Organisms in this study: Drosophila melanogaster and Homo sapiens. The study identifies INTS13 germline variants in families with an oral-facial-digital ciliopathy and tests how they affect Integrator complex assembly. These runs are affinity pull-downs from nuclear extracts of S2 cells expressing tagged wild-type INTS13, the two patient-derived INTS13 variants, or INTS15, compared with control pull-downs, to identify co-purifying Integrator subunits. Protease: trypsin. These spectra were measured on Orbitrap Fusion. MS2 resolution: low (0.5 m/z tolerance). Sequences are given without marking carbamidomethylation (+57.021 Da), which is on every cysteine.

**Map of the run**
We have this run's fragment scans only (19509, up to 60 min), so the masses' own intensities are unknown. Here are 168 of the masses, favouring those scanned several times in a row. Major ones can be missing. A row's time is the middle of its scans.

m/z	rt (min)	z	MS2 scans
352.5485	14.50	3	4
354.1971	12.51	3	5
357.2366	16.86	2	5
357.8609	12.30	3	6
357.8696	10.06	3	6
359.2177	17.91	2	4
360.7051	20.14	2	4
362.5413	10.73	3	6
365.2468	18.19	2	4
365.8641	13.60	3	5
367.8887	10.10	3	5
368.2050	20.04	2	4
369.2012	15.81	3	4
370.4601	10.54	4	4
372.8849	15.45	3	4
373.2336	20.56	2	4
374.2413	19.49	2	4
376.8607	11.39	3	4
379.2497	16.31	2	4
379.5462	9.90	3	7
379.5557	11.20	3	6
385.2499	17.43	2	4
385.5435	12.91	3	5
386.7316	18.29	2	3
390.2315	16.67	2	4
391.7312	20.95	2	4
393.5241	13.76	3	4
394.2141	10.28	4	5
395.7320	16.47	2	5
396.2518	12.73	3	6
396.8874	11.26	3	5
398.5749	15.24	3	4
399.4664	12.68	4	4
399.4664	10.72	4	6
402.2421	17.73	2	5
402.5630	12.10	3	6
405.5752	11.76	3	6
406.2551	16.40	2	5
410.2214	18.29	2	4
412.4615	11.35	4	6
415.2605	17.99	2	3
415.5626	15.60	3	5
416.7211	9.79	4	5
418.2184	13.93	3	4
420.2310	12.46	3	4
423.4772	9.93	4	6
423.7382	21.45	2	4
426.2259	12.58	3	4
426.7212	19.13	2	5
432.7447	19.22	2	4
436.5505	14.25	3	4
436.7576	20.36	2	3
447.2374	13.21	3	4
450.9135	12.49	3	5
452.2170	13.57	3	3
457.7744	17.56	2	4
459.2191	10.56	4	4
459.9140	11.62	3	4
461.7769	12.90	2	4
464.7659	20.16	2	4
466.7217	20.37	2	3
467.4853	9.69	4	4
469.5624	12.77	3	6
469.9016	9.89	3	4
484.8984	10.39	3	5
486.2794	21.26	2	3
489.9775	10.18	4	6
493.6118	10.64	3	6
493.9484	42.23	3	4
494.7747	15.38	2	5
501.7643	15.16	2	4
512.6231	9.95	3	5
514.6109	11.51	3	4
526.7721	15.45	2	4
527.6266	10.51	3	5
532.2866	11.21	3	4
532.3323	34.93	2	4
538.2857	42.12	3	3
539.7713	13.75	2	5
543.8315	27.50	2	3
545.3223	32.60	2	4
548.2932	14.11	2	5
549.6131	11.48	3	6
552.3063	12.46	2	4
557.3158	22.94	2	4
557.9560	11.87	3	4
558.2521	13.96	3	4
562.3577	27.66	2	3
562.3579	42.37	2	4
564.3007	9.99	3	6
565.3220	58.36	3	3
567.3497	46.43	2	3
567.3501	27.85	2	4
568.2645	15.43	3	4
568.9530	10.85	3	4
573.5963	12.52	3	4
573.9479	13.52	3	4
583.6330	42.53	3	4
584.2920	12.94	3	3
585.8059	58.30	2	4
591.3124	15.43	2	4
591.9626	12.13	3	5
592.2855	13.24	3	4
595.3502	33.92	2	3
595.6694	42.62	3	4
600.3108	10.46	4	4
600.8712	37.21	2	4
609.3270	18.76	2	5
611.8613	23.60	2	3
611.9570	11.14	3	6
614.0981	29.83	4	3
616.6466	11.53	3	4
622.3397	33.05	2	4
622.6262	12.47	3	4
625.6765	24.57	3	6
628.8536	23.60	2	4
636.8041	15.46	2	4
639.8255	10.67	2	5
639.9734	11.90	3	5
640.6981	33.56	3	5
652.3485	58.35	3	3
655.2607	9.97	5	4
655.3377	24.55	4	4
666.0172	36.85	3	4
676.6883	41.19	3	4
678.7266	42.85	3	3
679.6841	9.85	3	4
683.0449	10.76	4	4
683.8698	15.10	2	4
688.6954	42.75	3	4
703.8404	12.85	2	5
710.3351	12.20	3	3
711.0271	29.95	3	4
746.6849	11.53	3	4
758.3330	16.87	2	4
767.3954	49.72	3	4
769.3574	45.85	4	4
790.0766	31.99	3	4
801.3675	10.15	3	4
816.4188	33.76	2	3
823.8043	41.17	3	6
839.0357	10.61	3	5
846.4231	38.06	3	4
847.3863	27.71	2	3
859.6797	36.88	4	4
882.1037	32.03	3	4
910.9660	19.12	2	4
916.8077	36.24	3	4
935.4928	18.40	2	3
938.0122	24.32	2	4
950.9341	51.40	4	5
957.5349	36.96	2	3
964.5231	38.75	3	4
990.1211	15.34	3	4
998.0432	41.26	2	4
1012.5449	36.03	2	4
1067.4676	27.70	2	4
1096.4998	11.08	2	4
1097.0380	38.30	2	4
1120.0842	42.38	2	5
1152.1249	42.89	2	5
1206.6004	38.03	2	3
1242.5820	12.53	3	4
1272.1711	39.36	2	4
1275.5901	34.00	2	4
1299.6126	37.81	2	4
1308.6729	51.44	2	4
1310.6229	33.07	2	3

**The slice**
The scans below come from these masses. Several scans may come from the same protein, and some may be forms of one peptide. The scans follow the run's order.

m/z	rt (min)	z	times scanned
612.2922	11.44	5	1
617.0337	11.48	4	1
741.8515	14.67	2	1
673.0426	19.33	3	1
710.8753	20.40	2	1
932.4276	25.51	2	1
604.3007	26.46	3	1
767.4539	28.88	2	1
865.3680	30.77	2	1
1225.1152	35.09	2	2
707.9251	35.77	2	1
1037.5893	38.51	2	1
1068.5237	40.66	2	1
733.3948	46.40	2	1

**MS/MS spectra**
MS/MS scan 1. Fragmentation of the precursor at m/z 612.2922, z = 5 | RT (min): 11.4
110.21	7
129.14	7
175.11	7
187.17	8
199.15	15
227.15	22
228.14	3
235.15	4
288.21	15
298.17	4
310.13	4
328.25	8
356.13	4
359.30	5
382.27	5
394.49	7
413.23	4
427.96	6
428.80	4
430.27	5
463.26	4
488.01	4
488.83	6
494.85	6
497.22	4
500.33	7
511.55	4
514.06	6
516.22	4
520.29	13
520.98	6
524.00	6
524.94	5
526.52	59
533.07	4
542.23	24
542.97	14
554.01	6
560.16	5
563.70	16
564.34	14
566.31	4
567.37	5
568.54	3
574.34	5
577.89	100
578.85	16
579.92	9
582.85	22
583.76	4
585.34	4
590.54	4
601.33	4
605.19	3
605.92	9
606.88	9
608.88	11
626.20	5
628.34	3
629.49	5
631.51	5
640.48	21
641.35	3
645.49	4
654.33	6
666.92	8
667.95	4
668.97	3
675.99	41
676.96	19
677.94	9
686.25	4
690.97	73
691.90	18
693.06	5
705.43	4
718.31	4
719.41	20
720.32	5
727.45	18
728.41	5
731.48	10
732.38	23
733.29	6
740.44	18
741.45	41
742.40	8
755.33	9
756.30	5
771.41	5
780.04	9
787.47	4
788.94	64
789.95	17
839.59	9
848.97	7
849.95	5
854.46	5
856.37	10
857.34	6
Peptide call: RRDEEPAATGAPETPEADGGGHTTSHAALR
Assignment confidence: confident, 99%
Protein: QKR58E-1 (qkr58E-1, O44435, Drosophila melanogaster)
Annotated peaks:
* 577.89 = b11++
* 690.97 = b13++
* 788.94 = y16++
* 526.52 = y16+++
* 675.99 = y14++
* 741.45 = b14++
* 542.23 = b10++
* 582.85 = y12++
* 640.48 = y13++
* 740.44 = y15++
* 288.21 = y2+
* 608.88 = prec-H2O^5
* 731.48 = y15-H2O++
* 856.37 = y8+
* 780.04 = y16-H2O++
* 839.59 = y17++
* 755.33 = y7+
* 175.11 = y1+
* 129.14 = a1+
* 110.21 = imm. H
* 857.34 = y8+ isotope
* 654.33 = y6+
* 430.27 = y4+
* 567.37 = y5+
* 756.30 = y7+ isotope
* 359.30 = y3+
* 686.25 = b5+

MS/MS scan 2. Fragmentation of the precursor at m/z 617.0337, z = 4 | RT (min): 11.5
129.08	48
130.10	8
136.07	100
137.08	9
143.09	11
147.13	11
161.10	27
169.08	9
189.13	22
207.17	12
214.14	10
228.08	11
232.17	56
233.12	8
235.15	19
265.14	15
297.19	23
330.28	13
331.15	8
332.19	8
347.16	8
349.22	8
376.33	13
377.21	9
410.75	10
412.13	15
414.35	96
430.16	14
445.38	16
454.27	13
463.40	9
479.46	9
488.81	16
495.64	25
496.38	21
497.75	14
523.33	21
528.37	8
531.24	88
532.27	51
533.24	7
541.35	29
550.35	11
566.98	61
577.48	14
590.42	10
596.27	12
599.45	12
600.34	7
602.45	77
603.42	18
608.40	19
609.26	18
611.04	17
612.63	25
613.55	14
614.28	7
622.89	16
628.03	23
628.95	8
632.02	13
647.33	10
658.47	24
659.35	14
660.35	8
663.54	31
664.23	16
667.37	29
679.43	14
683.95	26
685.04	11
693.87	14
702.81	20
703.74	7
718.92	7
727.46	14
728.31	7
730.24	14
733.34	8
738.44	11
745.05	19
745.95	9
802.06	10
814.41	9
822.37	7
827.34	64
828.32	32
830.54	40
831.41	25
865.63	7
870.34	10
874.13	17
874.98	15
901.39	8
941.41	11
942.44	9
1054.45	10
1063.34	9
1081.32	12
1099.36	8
Peptide call: EYHPHSSSSSYAAAYPAKPSN[+0.9840]GR
Assignment confidence: confident, 99%
Protein: QKR58E-1 (qkr58E-1, O44435, Drosophila melanogaster)
Annotated peaks:
* 136.07 = imm. Y
* 414.35 = y8++
* 531.24 = y5+
* 602.45 = y12++
* 827.34 = y8+
* 566.98 = y11++
* 232.17 = y2+
* 828.32 = y8+ isotope
* 667.37 = b12++
* 683.95 = y13++
* 612.63 = prec-H2O++++
* 702.81 = b13++
* 664.23 = b5+
* 412.13 = b3-H2O+
* 265.14 = a2+
* 730.24 = y7+
* 430.16 = b3+
* 727.46 = y14++
* 632.02 = b11++
* 376.33 = b6++
* 738.44 = b14++
* 550.35 = b10++
* 214.14 = y2-H2O+
* 463.40 = b8++
* 814.41 = y16++
* 901.39 = y18++
* 347.16 = y3+
* 1099.36 = b10+
* 733.34 = b6-H2O+

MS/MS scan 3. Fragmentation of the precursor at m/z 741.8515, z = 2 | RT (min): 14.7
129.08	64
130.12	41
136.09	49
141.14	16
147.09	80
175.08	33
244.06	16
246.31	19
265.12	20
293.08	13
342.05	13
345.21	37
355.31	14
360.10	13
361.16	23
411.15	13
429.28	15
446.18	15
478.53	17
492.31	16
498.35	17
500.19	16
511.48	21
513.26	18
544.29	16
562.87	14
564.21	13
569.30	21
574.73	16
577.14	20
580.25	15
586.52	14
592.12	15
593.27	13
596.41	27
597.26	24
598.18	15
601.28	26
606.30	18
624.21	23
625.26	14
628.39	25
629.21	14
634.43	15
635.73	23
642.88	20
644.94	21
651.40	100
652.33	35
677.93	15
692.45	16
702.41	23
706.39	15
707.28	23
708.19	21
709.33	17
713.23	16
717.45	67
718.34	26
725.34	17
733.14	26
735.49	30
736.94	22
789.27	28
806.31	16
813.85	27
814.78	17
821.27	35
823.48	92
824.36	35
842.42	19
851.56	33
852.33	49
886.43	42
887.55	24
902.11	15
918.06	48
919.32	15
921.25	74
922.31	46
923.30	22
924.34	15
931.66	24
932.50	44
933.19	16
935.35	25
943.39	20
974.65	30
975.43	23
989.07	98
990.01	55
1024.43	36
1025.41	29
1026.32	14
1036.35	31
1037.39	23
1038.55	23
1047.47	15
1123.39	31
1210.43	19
Peptide call: GTNSSTNNTNFGIR
Assignment confidence: probable, 90%
Protein: Uncharacterized protein, isoform C (Dmel\CG17233, Q9VWA0, Drosophila melanogaster)
Annotated peaks:
* 345.21 = y3+
* 821.27 = y7+
* 175.08 = y1+
* 1123.39 = y10+
* 1036.35 = y9+
* 935.35 = y8+
* 1037.39 = y9+ isotope
* 707.28 = y6+
* 1210.43 = y11+
* 606.30 = y5+
* 492.31 = y4+
* 713.23 = y13++
* 360.10 = b4+
* 342.05 = b4-H2O+
* 411.15 = y7++

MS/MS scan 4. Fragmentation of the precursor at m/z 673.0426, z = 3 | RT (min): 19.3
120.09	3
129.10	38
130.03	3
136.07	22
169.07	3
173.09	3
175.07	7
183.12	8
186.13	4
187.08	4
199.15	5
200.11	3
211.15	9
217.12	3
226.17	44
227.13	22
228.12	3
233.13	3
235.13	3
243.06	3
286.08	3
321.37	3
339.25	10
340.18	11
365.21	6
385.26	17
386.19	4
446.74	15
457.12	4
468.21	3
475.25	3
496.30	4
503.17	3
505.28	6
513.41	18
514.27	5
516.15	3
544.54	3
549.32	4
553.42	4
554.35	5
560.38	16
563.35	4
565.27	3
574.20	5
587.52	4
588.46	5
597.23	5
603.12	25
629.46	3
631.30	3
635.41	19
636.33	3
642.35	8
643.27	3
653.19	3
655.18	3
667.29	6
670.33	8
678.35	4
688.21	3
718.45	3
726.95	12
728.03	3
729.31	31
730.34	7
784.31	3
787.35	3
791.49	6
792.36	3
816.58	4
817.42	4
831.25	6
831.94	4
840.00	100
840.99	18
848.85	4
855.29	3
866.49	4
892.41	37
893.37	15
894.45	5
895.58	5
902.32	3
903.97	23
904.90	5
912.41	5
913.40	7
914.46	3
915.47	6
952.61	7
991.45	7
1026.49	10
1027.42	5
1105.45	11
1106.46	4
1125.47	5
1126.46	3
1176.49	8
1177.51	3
Peptide call: IPKPEIYANVYSEKPIR
Assignment confidence: confident, 99%
Protein: QKR58E-1 (qkr58E-1, O44435, Drosophila melanogaster)
Annotated peaks:
* 840.00 = y14++
* 892.41 = y7+
* 729.31 = y6+
* 603.12 = y15+++
* 903.97 = y15++
* 136.07 = imm. Y
* 635.41 = y16+++
* 513.41 = y4+
* 385.26 = y3+
* 560.38 = y14+++
* 446.74 = y7++
* 893.37 = y7+ isotope
* 726.95 = y12++
* 340.18 = b6++
* 1105.45 = y9+
* 1026.49 = b9+
* 339.25 = b3+
* 211.15 = b2+
* 670.33 = y11++
* 183.12 = a2+
* 1176.49 = y10+
* 642.35 = y5+
* 730.34 = y6+ isotope
* 175.07 = y1+
* 991.45 = y8+
* 791.49 = y13++
* 1027.42 = b9+ isotope
* 912.41 = b8+
* 1125.47 = b10+
* 514.27 = y4+ isotope
* 1106.46 = y9+ isotope
* 386.19 = y3+ isotope
* 678.35 = b6+
* 643.27 = y5+ isotope
* 1126.46 = b10+ isotope
* 565.27 = b5+
* 1177.51 = y10+ isotope

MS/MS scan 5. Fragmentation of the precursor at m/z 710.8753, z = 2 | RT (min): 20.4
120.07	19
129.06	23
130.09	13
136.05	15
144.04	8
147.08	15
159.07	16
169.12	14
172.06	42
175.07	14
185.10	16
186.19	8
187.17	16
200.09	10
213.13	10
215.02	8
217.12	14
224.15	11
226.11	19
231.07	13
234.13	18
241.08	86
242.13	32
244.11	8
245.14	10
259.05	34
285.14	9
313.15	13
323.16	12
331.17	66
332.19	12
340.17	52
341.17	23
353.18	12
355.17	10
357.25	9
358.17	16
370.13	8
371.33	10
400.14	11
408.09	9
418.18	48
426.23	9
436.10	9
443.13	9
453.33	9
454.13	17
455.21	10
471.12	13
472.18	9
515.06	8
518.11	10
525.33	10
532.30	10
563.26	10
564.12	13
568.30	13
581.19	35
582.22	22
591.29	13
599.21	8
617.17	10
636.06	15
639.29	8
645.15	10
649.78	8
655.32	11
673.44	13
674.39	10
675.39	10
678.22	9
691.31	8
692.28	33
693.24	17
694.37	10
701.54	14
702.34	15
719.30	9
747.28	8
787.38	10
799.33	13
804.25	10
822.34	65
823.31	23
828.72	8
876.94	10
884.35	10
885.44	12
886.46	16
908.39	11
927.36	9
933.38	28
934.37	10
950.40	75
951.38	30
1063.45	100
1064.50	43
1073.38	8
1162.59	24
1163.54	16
Peptide call: NGSVLQLQYSPSK
Assignment confidence: confident, 99%
Protein: Ced-12 (Ced-12, Q9VKB2, Drosophila melanogaster)
Annotated peaks:
* 1063.45 = y9+
* 241.08 = b3-H2O+
* 950.40 = y8+
* 331.17 = y3+
* 822.34 = y7+
* 340.17 = b4-H2O+
* 418.18 = y4+
* 1064.50 = y9+ isotope
* 172.06 = b2+
* 581.19 = y5+
* 259.05 = b3+
* 692.28 = y6-NH3+
* 951.38 = y8+ isotope
* 933.38 = y8-NH3+
* 1162.59 = y10+
* 823.31 = y7+ isotope
* 129.06 = y1-H2O+
* 234.13 = y2+
* 693.24 = y6-NH3+ isotope
* 454.13 = b5-NH3+
* 358.17 = b4+
* 1163.54 = y10+ isotope
* 136.05 = imm. Y
* 147.08 = y1+
* 217.12 = y2-NH3+
* 231.07 = a3+
* 313.15 = y3-H2O+
* 471.12 = b5+
* 400.14 = y4-H2O+
* 563.26 = y5-H2O+
* 532.30 = y9++
* 934.37 = y8-NH3+ isotope
* 355.17 = y6++
* 599.21 = b6+
* 144.04 = a2+
* 691.31 = y6-H2O+

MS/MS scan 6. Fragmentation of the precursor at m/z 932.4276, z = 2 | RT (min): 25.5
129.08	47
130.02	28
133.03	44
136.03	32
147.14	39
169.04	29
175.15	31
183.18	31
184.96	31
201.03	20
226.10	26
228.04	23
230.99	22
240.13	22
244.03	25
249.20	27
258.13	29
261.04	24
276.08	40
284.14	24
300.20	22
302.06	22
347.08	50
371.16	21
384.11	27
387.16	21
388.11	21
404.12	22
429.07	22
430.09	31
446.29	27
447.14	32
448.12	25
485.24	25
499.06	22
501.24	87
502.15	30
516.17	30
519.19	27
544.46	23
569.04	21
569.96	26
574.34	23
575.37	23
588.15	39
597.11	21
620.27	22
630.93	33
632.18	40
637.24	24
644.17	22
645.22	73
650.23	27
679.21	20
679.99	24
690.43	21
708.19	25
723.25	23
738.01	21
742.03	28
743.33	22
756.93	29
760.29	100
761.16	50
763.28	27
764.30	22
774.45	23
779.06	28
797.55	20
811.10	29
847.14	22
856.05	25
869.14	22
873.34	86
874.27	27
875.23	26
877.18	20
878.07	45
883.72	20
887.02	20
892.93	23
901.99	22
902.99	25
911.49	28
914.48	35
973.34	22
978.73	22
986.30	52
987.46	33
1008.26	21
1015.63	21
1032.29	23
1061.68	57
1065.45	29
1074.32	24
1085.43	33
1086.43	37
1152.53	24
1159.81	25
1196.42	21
Peptide call: TACDAMEVLLN[+0.9840]GSPQEK
Assignment confidence: confident, 99%
Protein: Ced-12 (Ced-12, Q9VKB2, Drosophila melanogaster)
Annotated peaks:
* 760.29 = y7+
* 501.24 = y4+
* 873.34 = y8+
* 645.22 = y6+
* 986.30 = y9+
* 761.16 = y7+ isotope
* 129.08 = y1-H2O+
* 878.07 = b8+
* 276.08 = y2+
* 632.18 = b6-H2O+
* 147.14 = y1+
* 588.15 = y5+
* 1086.43 = b10-H2O+
* 1085.43 = y10+
* 987.46 = y9+ isotope
* 430.09 = b4-H2O+
* 502.15 = y4+ isotope
* 779.06 = b7+
* 519.19 = b5+
* 650.23 = b6+
* 874.27 = y8+ isotope
* 404.12 = y3+
* 973.34 = b9-H2O+

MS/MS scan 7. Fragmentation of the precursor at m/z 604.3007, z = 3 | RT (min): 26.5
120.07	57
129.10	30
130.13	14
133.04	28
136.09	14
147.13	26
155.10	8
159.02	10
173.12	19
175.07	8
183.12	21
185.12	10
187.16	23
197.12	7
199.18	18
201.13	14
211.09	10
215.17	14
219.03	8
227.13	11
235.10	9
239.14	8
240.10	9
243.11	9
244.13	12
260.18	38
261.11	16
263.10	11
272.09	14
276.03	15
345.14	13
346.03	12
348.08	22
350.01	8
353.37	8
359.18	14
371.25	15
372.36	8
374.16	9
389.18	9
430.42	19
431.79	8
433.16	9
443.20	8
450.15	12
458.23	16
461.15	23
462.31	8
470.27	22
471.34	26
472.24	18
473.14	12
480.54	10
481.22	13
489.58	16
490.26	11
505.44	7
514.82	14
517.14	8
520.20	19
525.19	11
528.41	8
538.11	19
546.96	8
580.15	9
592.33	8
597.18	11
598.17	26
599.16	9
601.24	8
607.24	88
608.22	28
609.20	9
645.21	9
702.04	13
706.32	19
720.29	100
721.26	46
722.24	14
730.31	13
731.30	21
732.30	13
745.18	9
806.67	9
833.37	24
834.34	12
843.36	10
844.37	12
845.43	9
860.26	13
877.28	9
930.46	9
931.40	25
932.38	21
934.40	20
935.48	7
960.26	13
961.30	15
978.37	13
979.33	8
Peptide call: QKNEDFDTLLSMEIK
Assignment confidence: confident, 99%
Protein: Ced-12 (Ced-12, Q9VKB2, Drosophila melanogaster)
Annotated peaks:
* 720.29 = y6+
* 607.24 = y5+
* 120.07 = imm. F
* 721.26 = y6+ isotope
* 260.18 = y2+
* 129.10 = b2++ or y1-H2O+
* 608.22 = y5+ isotope
* 147.13 = y1+
* 833.37 = y7+
* 934.40 = y8+
* 520.20 = y4+
* 978.37 = b8+
* 834.34 = y7+ isotope
* 597.18 = b5-H2O+
* 525.19 = y9++
* 389.18 = y3+
* 240.10 = b2-NH3+
* 877.28 = b7+
* 243.11 = y2-NH3+
* 979.33 = b8+ isotope
* 935.48 = y8+ isotope

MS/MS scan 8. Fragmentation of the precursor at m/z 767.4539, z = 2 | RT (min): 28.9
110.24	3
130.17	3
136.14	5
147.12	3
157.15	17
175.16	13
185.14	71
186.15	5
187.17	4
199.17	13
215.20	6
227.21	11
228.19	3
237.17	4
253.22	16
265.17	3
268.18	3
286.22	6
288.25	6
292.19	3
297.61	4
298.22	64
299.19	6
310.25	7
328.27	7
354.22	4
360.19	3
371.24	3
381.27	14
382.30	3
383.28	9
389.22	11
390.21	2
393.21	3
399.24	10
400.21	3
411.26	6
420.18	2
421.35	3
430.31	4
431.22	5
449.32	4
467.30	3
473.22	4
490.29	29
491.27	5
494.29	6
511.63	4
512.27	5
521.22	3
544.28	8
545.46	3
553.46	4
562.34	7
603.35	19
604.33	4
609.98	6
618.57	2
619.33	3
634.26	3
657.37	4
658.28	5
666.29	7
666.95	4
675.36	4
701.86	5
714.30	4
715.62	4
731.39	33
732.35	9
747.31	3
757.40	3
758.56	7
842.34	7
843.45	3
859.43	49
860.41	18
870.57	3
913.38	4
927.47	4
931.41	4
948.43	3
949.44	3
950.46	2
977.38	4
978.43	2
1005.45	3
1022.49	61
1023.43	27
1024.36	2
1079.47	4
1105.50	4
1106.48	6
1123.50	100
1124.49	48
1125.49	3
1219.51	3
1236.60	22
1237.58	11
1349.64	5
Peptide call: IALLTYQQITTLR
Assignment confidence: confident, 99%
Protein: Ced-12 (Ced-12, Q9VKB2, Drosophila melanogaster)
Annotated peaks:
* 1123.50 = y9+
* 185.14 = b2+
* 298.22 = b3+
* 1022.49 = y8+
* 859.43 = y7+
* 1124.49 = y9+ isotope
* 731.39 = y6+
* 490.29 = y4+
* 1023.43 = y8+ isotope
* 1236.60 = y10+
* 603.35 = y5+
* 860.41 = y7+ isotope
* 157.15 = a2+
* 175.16 = y1+
* 389.22 = y3+
* 1237.58 = y10+ isotope
* 383.28 = a4+
* 732.35 = y6+ isotope
* 411.26 = b4+
* 288.25 = y2+
* 494.29 = b5-H2O+
* 136.14 = imm. Y
* 512.27 = b5+
* 491.27 = y4+ isotope
* 604.33 = y5+ isotope
* 657.37 = b6-H2O+
* 675.36 = b6+
* 473.22 = y4-NH3+
* 1105.50 = y9-H2O+
* 931.41 = b8+
* 371.24 = y3-H2O+
* 393.21 = b4-H2O+
* 390.21 = y3+ isotope

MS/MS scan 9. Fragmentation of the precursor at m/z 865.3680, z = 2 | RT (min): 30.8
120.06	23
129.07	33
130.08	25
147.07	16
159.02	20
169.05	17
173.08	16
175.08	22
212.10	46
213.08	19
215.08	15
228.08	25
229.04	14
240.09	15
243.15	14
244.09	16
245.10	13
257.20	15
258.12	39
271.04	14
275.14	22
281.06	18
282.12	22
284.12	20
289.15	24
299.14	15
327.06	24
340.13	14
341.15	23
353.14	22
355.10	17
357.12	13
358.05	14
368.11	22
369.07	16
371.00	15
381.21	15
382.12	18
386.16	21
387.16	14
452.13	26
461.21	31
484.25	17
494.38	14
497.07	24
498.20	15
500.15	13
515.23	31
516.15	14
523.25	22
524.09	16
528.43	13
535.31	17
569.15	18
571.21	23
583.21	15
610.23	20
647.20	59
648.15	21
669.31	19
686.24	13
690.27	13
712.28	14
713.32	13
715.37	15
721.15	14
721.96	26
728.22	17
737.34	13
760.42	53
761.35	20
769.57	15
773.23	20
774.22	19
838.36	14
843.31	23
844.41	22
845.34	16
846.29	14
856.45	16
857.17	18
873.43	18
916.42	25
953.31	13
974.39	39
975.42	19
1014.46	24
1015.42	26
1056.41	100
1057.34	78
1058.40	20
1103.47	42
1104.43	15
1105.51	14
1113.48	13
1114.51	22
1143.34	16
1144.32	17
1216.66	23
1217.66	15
Peptide call: [+42.0106]-MDPNSSPWSYAYNR
Assignment confidence: confident, 99%
Protein: Uncharacterized protein, isoform C (Dmel\CG17233, Q9VWA0, Drosophila melanogaster)
Annotated peaks:
* 1056.41 = y8+
* 1057.34 = y8+ isotope
* 452.13 = y3+
* 289.15 = y2+ or b2+
* 523.25 = y4+
* 175.08 = y1+
* 368.11 = b3-H2O+
* 386.16 = b3+
* 773.23 = y6+
* 159.02 = imm. W
* 669.31 = y5-NH3+
* 569.15 = b5-H2O+
* 1143.34 = y9+
* 856.45 = prec-H2O++
* 271.04 = b2-H2O+ or y2-H2O+
* 358.05 = a3+
* 686.24 = y5+
* 500.15 = b4+

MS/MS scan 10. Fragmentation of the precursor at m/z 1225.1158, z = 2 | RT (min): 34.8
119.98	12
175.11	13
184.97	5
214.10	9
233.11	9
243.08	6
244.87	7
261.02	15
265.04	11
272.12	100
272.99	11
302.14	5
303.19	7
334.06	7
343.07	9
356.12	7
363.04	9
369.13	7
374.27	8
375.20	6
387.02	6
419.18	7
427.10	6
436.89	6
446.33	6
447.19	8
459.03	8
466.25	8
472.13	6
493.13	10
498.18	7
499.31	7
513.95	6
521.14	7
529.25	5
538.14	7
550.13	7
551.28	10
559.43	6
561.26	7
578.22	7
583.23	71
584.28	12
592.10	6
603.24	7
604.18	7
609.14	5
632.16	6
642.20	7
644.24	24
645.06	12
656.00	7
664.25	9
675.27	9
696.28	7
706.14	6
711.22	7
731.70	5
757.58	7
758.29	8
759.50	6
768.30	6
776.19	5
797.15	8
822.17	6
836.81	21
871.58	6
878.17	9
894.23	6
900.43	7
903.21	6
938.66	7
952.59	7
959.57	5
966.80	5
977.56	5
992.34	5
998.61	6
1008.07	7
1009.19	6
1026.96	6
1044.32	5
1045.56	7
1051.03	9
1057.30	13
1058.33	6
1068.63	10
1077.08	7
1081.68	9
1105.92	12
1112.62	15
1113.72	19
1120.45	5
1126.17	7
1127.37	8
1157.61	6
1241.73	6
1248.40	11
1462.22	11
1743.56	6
Peptide call: FLLFGEPYNPNTMQTIPVDPR
Assignment confidence: confident, 99%
Protein: Uncharacterized protein, isoform C (Dmel\CG17233, Q9VWA0, Drosophila melanogaster)
Annotated peaks:
* 272.12 = y2+
* 583.23 = y5+
* 261.02 = b2+
* 175.11 = y1+
* 584.28 = y5+ isotope
* 493.13 = a4+
* 233.11 = a2+
* 1081.68 = b9+
* 374.27 = b3+
* 369.13 = y3-H2O+
* 356.12 = b3-H2O+
* 578.22 = b5+
* 521.14 = b4+
* 696.28 = y6+
* 1157.61 = y10+
* 243.08 = b2-H2O+
* 387.02 = y3+

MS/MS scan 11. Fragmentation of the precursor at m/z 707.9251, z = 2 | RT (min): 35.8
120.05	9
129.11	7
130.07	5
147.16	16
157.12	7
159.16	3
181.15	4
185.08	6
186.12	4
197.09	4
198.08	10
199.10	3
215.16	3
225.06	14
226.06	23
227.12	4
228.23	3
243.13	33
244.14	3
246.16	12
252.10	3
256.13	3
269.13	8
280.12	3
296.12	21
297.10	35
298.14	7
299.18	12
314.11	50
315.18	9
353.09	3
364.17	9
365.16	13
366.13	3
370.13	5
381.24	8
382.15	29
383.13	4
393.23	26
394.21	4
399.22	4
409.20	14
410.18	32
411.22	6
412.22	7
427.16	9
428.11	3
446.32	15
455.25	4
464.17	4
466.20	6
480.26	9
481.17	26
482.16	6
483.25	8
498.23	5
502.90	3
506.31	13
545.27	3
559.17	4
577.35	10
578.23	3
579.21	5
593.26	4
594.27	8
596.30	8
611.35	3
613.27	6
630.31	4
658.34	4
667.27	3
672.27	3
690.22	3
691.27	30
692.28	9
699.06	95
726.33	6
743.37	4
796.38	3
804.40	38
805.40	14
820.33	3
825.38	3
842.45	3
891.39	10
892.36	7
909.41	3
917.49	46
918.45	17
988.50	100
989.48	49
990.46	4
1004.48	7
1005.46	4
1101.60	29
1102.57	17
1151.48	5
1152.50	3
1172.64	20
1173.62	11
Peptide call: QNAIALLNALFVK
Assignment confidence: confident, 99%
Protein: Ced-12 (Ced-12, Q9VKB2, Drosophila melanogaster)
Annotated peaks:
* 988.50 = y9+
* 699.06 = prec-H2O++
* 314.11 = b3+
* 989.48 = y9+ isotope
* 917.49 = y8+
* 804.40 = y7+
* 297.10 = b3-NH3+
* 243.13 = b2+
* 410.18 = b4-NH3+
* 691.27 = y6+
* 1101.60 = y10+
* 481.17 = b5-NH3+
* 393.23 = y3+
* 226.06 = b2-NH3+
* 296.12 = b3-H2O+
* 1172.64 = y11+
* 1102.57 = y10+ isotope
* 918.45 = y8+ isotope
* 147.16 = y1+
* 225.06 = b2-H2O+
* 409.20 = b4-H2O+
* 805.40 = y7+ isotope
* 506.31 = y4+
* 246.16 = y2+
* 1173.62 = y11+ isotope
* 891.39 = b9-H2O+
* 577.35 = y5+
* 480.26 = b5-H2O+
* 692.28 = y6+ isotope
* 120.05 = imm. F
* 427.16 = b4+
* 594.27 = b6-NH3+
* 129.11 = y1-H2O+
* 1004.48 = b10-H2O+
* 411.22 = b4-NH3+ isotope
* 482.16 = b5-NH3+ isotope
* 498.23 = b5+
* 1151.48 = b11-H2O+
* 399.22 = a4+
* 593.26 = b6-H2O+
* 394.21 = y3+ isotope
* 578.23 = y5+ isotope
* 611.35 = b6+
* 820.33 = b8-H2O+
* 428.11 = b4+ isotope
* 909.41 = b9+

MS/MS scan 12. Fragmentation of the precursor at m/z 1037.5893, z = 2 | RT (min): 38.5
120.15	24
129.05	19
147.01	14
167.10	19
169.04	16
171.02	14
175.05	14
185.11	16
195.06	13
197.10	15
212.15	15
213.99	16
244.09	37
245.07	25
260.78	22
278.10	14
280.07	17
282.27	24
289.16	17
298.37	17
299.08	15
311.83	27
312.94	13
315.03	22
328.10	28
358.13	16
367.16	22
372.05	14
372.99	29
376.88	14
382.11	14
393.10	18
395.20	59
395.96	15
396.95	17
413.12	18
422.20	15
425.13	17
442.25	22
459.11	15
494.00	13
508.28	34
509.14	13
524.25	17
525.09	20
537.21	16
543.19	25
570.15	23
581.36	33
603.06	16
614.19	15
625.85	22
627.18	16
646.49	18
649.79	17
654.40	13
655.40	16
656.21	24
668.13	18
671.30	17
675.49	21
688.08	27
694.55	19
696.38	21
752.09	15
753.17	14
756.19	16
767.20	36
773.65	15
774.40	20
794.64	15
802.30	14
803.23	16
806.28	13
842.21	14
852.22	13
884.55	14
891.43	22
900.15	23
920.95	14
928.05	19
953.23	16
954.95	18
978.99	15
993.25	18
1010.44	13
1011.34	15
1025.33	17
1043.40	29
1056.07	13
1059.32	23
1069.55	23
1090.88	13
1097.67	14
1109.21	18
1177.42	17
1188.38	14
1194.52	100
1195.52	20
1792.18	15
Peptide call: WWPAIILPPTEVPSNILK
Assignment confidence: possible, 45%
Protein: Nuclear receptor binding SET domain protein (NSD, Q8MT36, Drosophila melanogaster), if the peptide is right
Annotated peaks:
* 1194.52 = y11+
* 767.20 = b6+
* 372.99 = b2+ or y3+
* 1195.52 = y11+ isotope
* 671.30 = y6+
* 147.01 = y1+

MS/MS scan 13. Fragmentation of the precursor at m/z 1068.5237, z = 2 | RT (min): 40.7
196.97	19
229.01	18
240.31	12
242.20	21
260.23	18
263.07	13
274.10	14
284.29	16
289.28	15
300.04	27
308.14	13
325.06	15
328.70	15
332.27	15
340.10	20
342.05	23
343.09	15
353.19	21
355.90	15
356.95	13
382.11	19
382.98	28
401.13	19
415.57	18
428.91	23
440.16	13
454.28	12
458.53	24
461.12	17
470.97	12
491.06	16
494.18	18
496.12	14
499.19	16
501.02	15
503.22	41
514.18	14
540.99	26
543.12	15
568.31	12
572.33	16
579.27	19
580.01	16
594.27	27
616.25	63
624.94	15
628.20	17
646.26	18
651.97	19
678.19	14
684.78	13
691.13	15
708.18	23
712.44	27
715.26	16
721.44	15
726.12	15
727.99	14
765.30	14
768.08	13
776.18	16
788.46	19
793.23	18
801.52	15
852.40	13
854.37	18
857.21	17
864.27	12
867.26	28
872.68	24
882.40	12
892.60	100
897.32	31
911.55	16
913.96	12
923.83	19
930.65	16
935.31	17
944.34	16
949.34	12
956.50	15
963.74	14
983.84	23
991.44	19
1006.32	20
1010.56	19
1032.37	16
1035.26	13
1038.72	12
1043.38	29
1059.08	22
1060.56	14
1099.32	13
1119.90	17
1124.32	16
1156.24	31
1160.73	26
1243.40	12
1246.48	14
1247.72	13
Peptide call: DVEPMALTCILQSELFNR
Assignment confidence: unlikely, 35%
Protein: CDAN1-interacting nuclease 1 (Dmel\CG12713, Q9VUU6, Drosophila melanogaster), if the peptide is right
Annotated peaks:
* 897.32 = y15++
* 572.33 = b5+
* 289.28 = y2+
* 765.30 = y6+
* 678.19 = y5+

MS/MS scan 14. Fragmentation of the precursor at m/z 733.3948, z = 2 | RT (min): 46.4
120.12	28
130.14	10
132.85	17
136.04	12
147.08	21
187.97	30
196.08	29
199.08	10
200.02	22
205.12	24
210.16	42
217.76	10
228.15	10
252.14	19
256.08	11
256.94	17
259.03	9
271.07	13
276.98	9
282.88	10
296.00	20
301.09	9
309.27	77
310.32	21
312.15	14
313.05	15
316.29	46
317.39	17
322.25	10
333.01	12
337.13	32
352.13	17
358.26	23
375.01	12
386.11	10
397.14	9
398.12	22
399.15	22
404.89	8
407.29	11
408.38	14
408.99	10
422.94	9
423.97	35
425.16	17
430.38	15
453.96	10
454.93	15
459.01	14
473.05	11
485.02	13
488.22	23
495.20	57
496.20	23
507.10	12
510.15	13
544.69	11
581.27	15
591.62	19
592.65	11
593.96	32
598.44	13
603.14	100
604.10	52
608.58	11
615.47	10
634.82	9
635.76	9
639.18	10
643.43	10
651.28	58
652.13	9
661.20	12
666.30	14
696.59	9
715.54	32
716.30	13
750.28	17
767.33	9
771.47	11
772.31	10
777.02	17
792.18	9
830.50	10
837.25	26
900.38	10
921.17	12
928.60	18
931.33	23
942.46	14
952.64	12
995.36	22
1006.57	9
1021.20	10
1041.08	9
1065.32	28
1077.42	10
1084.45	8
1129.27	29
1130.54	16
Peptide call: [-17.0265]-QIAQAVGVLPPGFW
Assignment confidence: confident, 99%
Protein: mRNA export factor Gle1 (Gle1, Q9V4W1, Drosophila melanogaster)
Annotated peaks:
* 603.14 = y5+
* 651.28 = b7+
* 495.20 = b5+
* 604.10 = y5+ isotope
* 423.97 = b4+
* 593.96 = b6+
* 120.12 = imm. F
* 205.12 = y1+
* 488.22 = y4-H2O+
* 496.20 = b5+ isotope
* 296.00 = b3+
* 352.13 = y2+
* 750.28 = b8+
* 942.46 = b10-H2O+
* 408.99 = y3+
* 652.13 = b7+ isotope

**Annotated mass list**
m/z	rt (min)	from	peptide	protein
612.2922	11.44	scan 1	RRDEEPAATGAPETPEADGGGHTTSHAALR	qkr58E-1
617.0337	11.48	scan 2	EYHPHSSSSSYAAAYPAKPSN[+0.9840]GR	qkr58E-1
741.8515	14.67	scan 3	GTNSSTNNTNFGIR	Uncharacterized protein, isoform C (Q9VWA0)
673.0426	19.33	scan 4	IPKPEIYANVYSEKPIR	qkr58E-1
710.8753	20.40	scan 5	NGSVLQLQYSPSK	Ced-12
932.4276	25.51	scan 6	TACDAMEVLLN[+0.9840]GSPQEK	Ced-12
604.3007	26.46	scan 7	QKNEDFDTLLSMEIK	Ced-12
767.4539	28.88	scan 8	IALLTYQQITTLR	Ced-12
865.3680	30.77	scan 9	[+42.0106]-MDPNSSPWSYAYNR	Uncharacterized protein, isoform C (Q9VWA0)
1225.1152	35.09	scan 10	FLLFGEPYNPNTMQTIPVDPR	Uncharacterized protein, isoform C (Q9VWA0)
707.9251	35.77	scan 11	QNAIALLNALFVK	Ced-12
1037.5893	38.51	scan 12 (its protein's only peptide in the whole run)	WWPAIILPPTEVPSNILK (only a guess)	NSD, if the peptide is right (rests on one peptide)
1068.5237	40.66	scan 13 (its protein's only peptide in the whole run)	DVEPMALTCILQSELFNR (only a guess)	CDAN1-interacting nuclease 1 (Q9VUU6), if the peptide is right (rests on one peptide)
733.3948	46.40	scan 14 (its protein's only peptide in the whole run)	[-17.0265]-QIAQAVGVLPPGFW	Gle1 (rests on one peptide)

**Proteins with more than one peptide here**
- Scans 1, 2 and 4: 3 peptides of QKR58E-1 (qkr58E-1, O44435, Drosophila melanogaster). These scans cover residues 20-49, 96-112 and 333-355 of its 396 residues.
- Scans 3, 9 and 10: 3 peptides of Uncharacterized protein, isoform C (Dmel\CG17233, Q9VWA0, Drosophila melanogaster). These scans cover residues 1-14, 760-773 and 1353-1373 of its 1465 residues.
- Scans 5, 6, 7, 8 and 11: 5 peptides of Ced-12 (Ced-12, Q9VKB2, Drosophila melanogaster). These scans cover residues 78-107, 238-250, 504-516 and 679-693 of its 724 residues.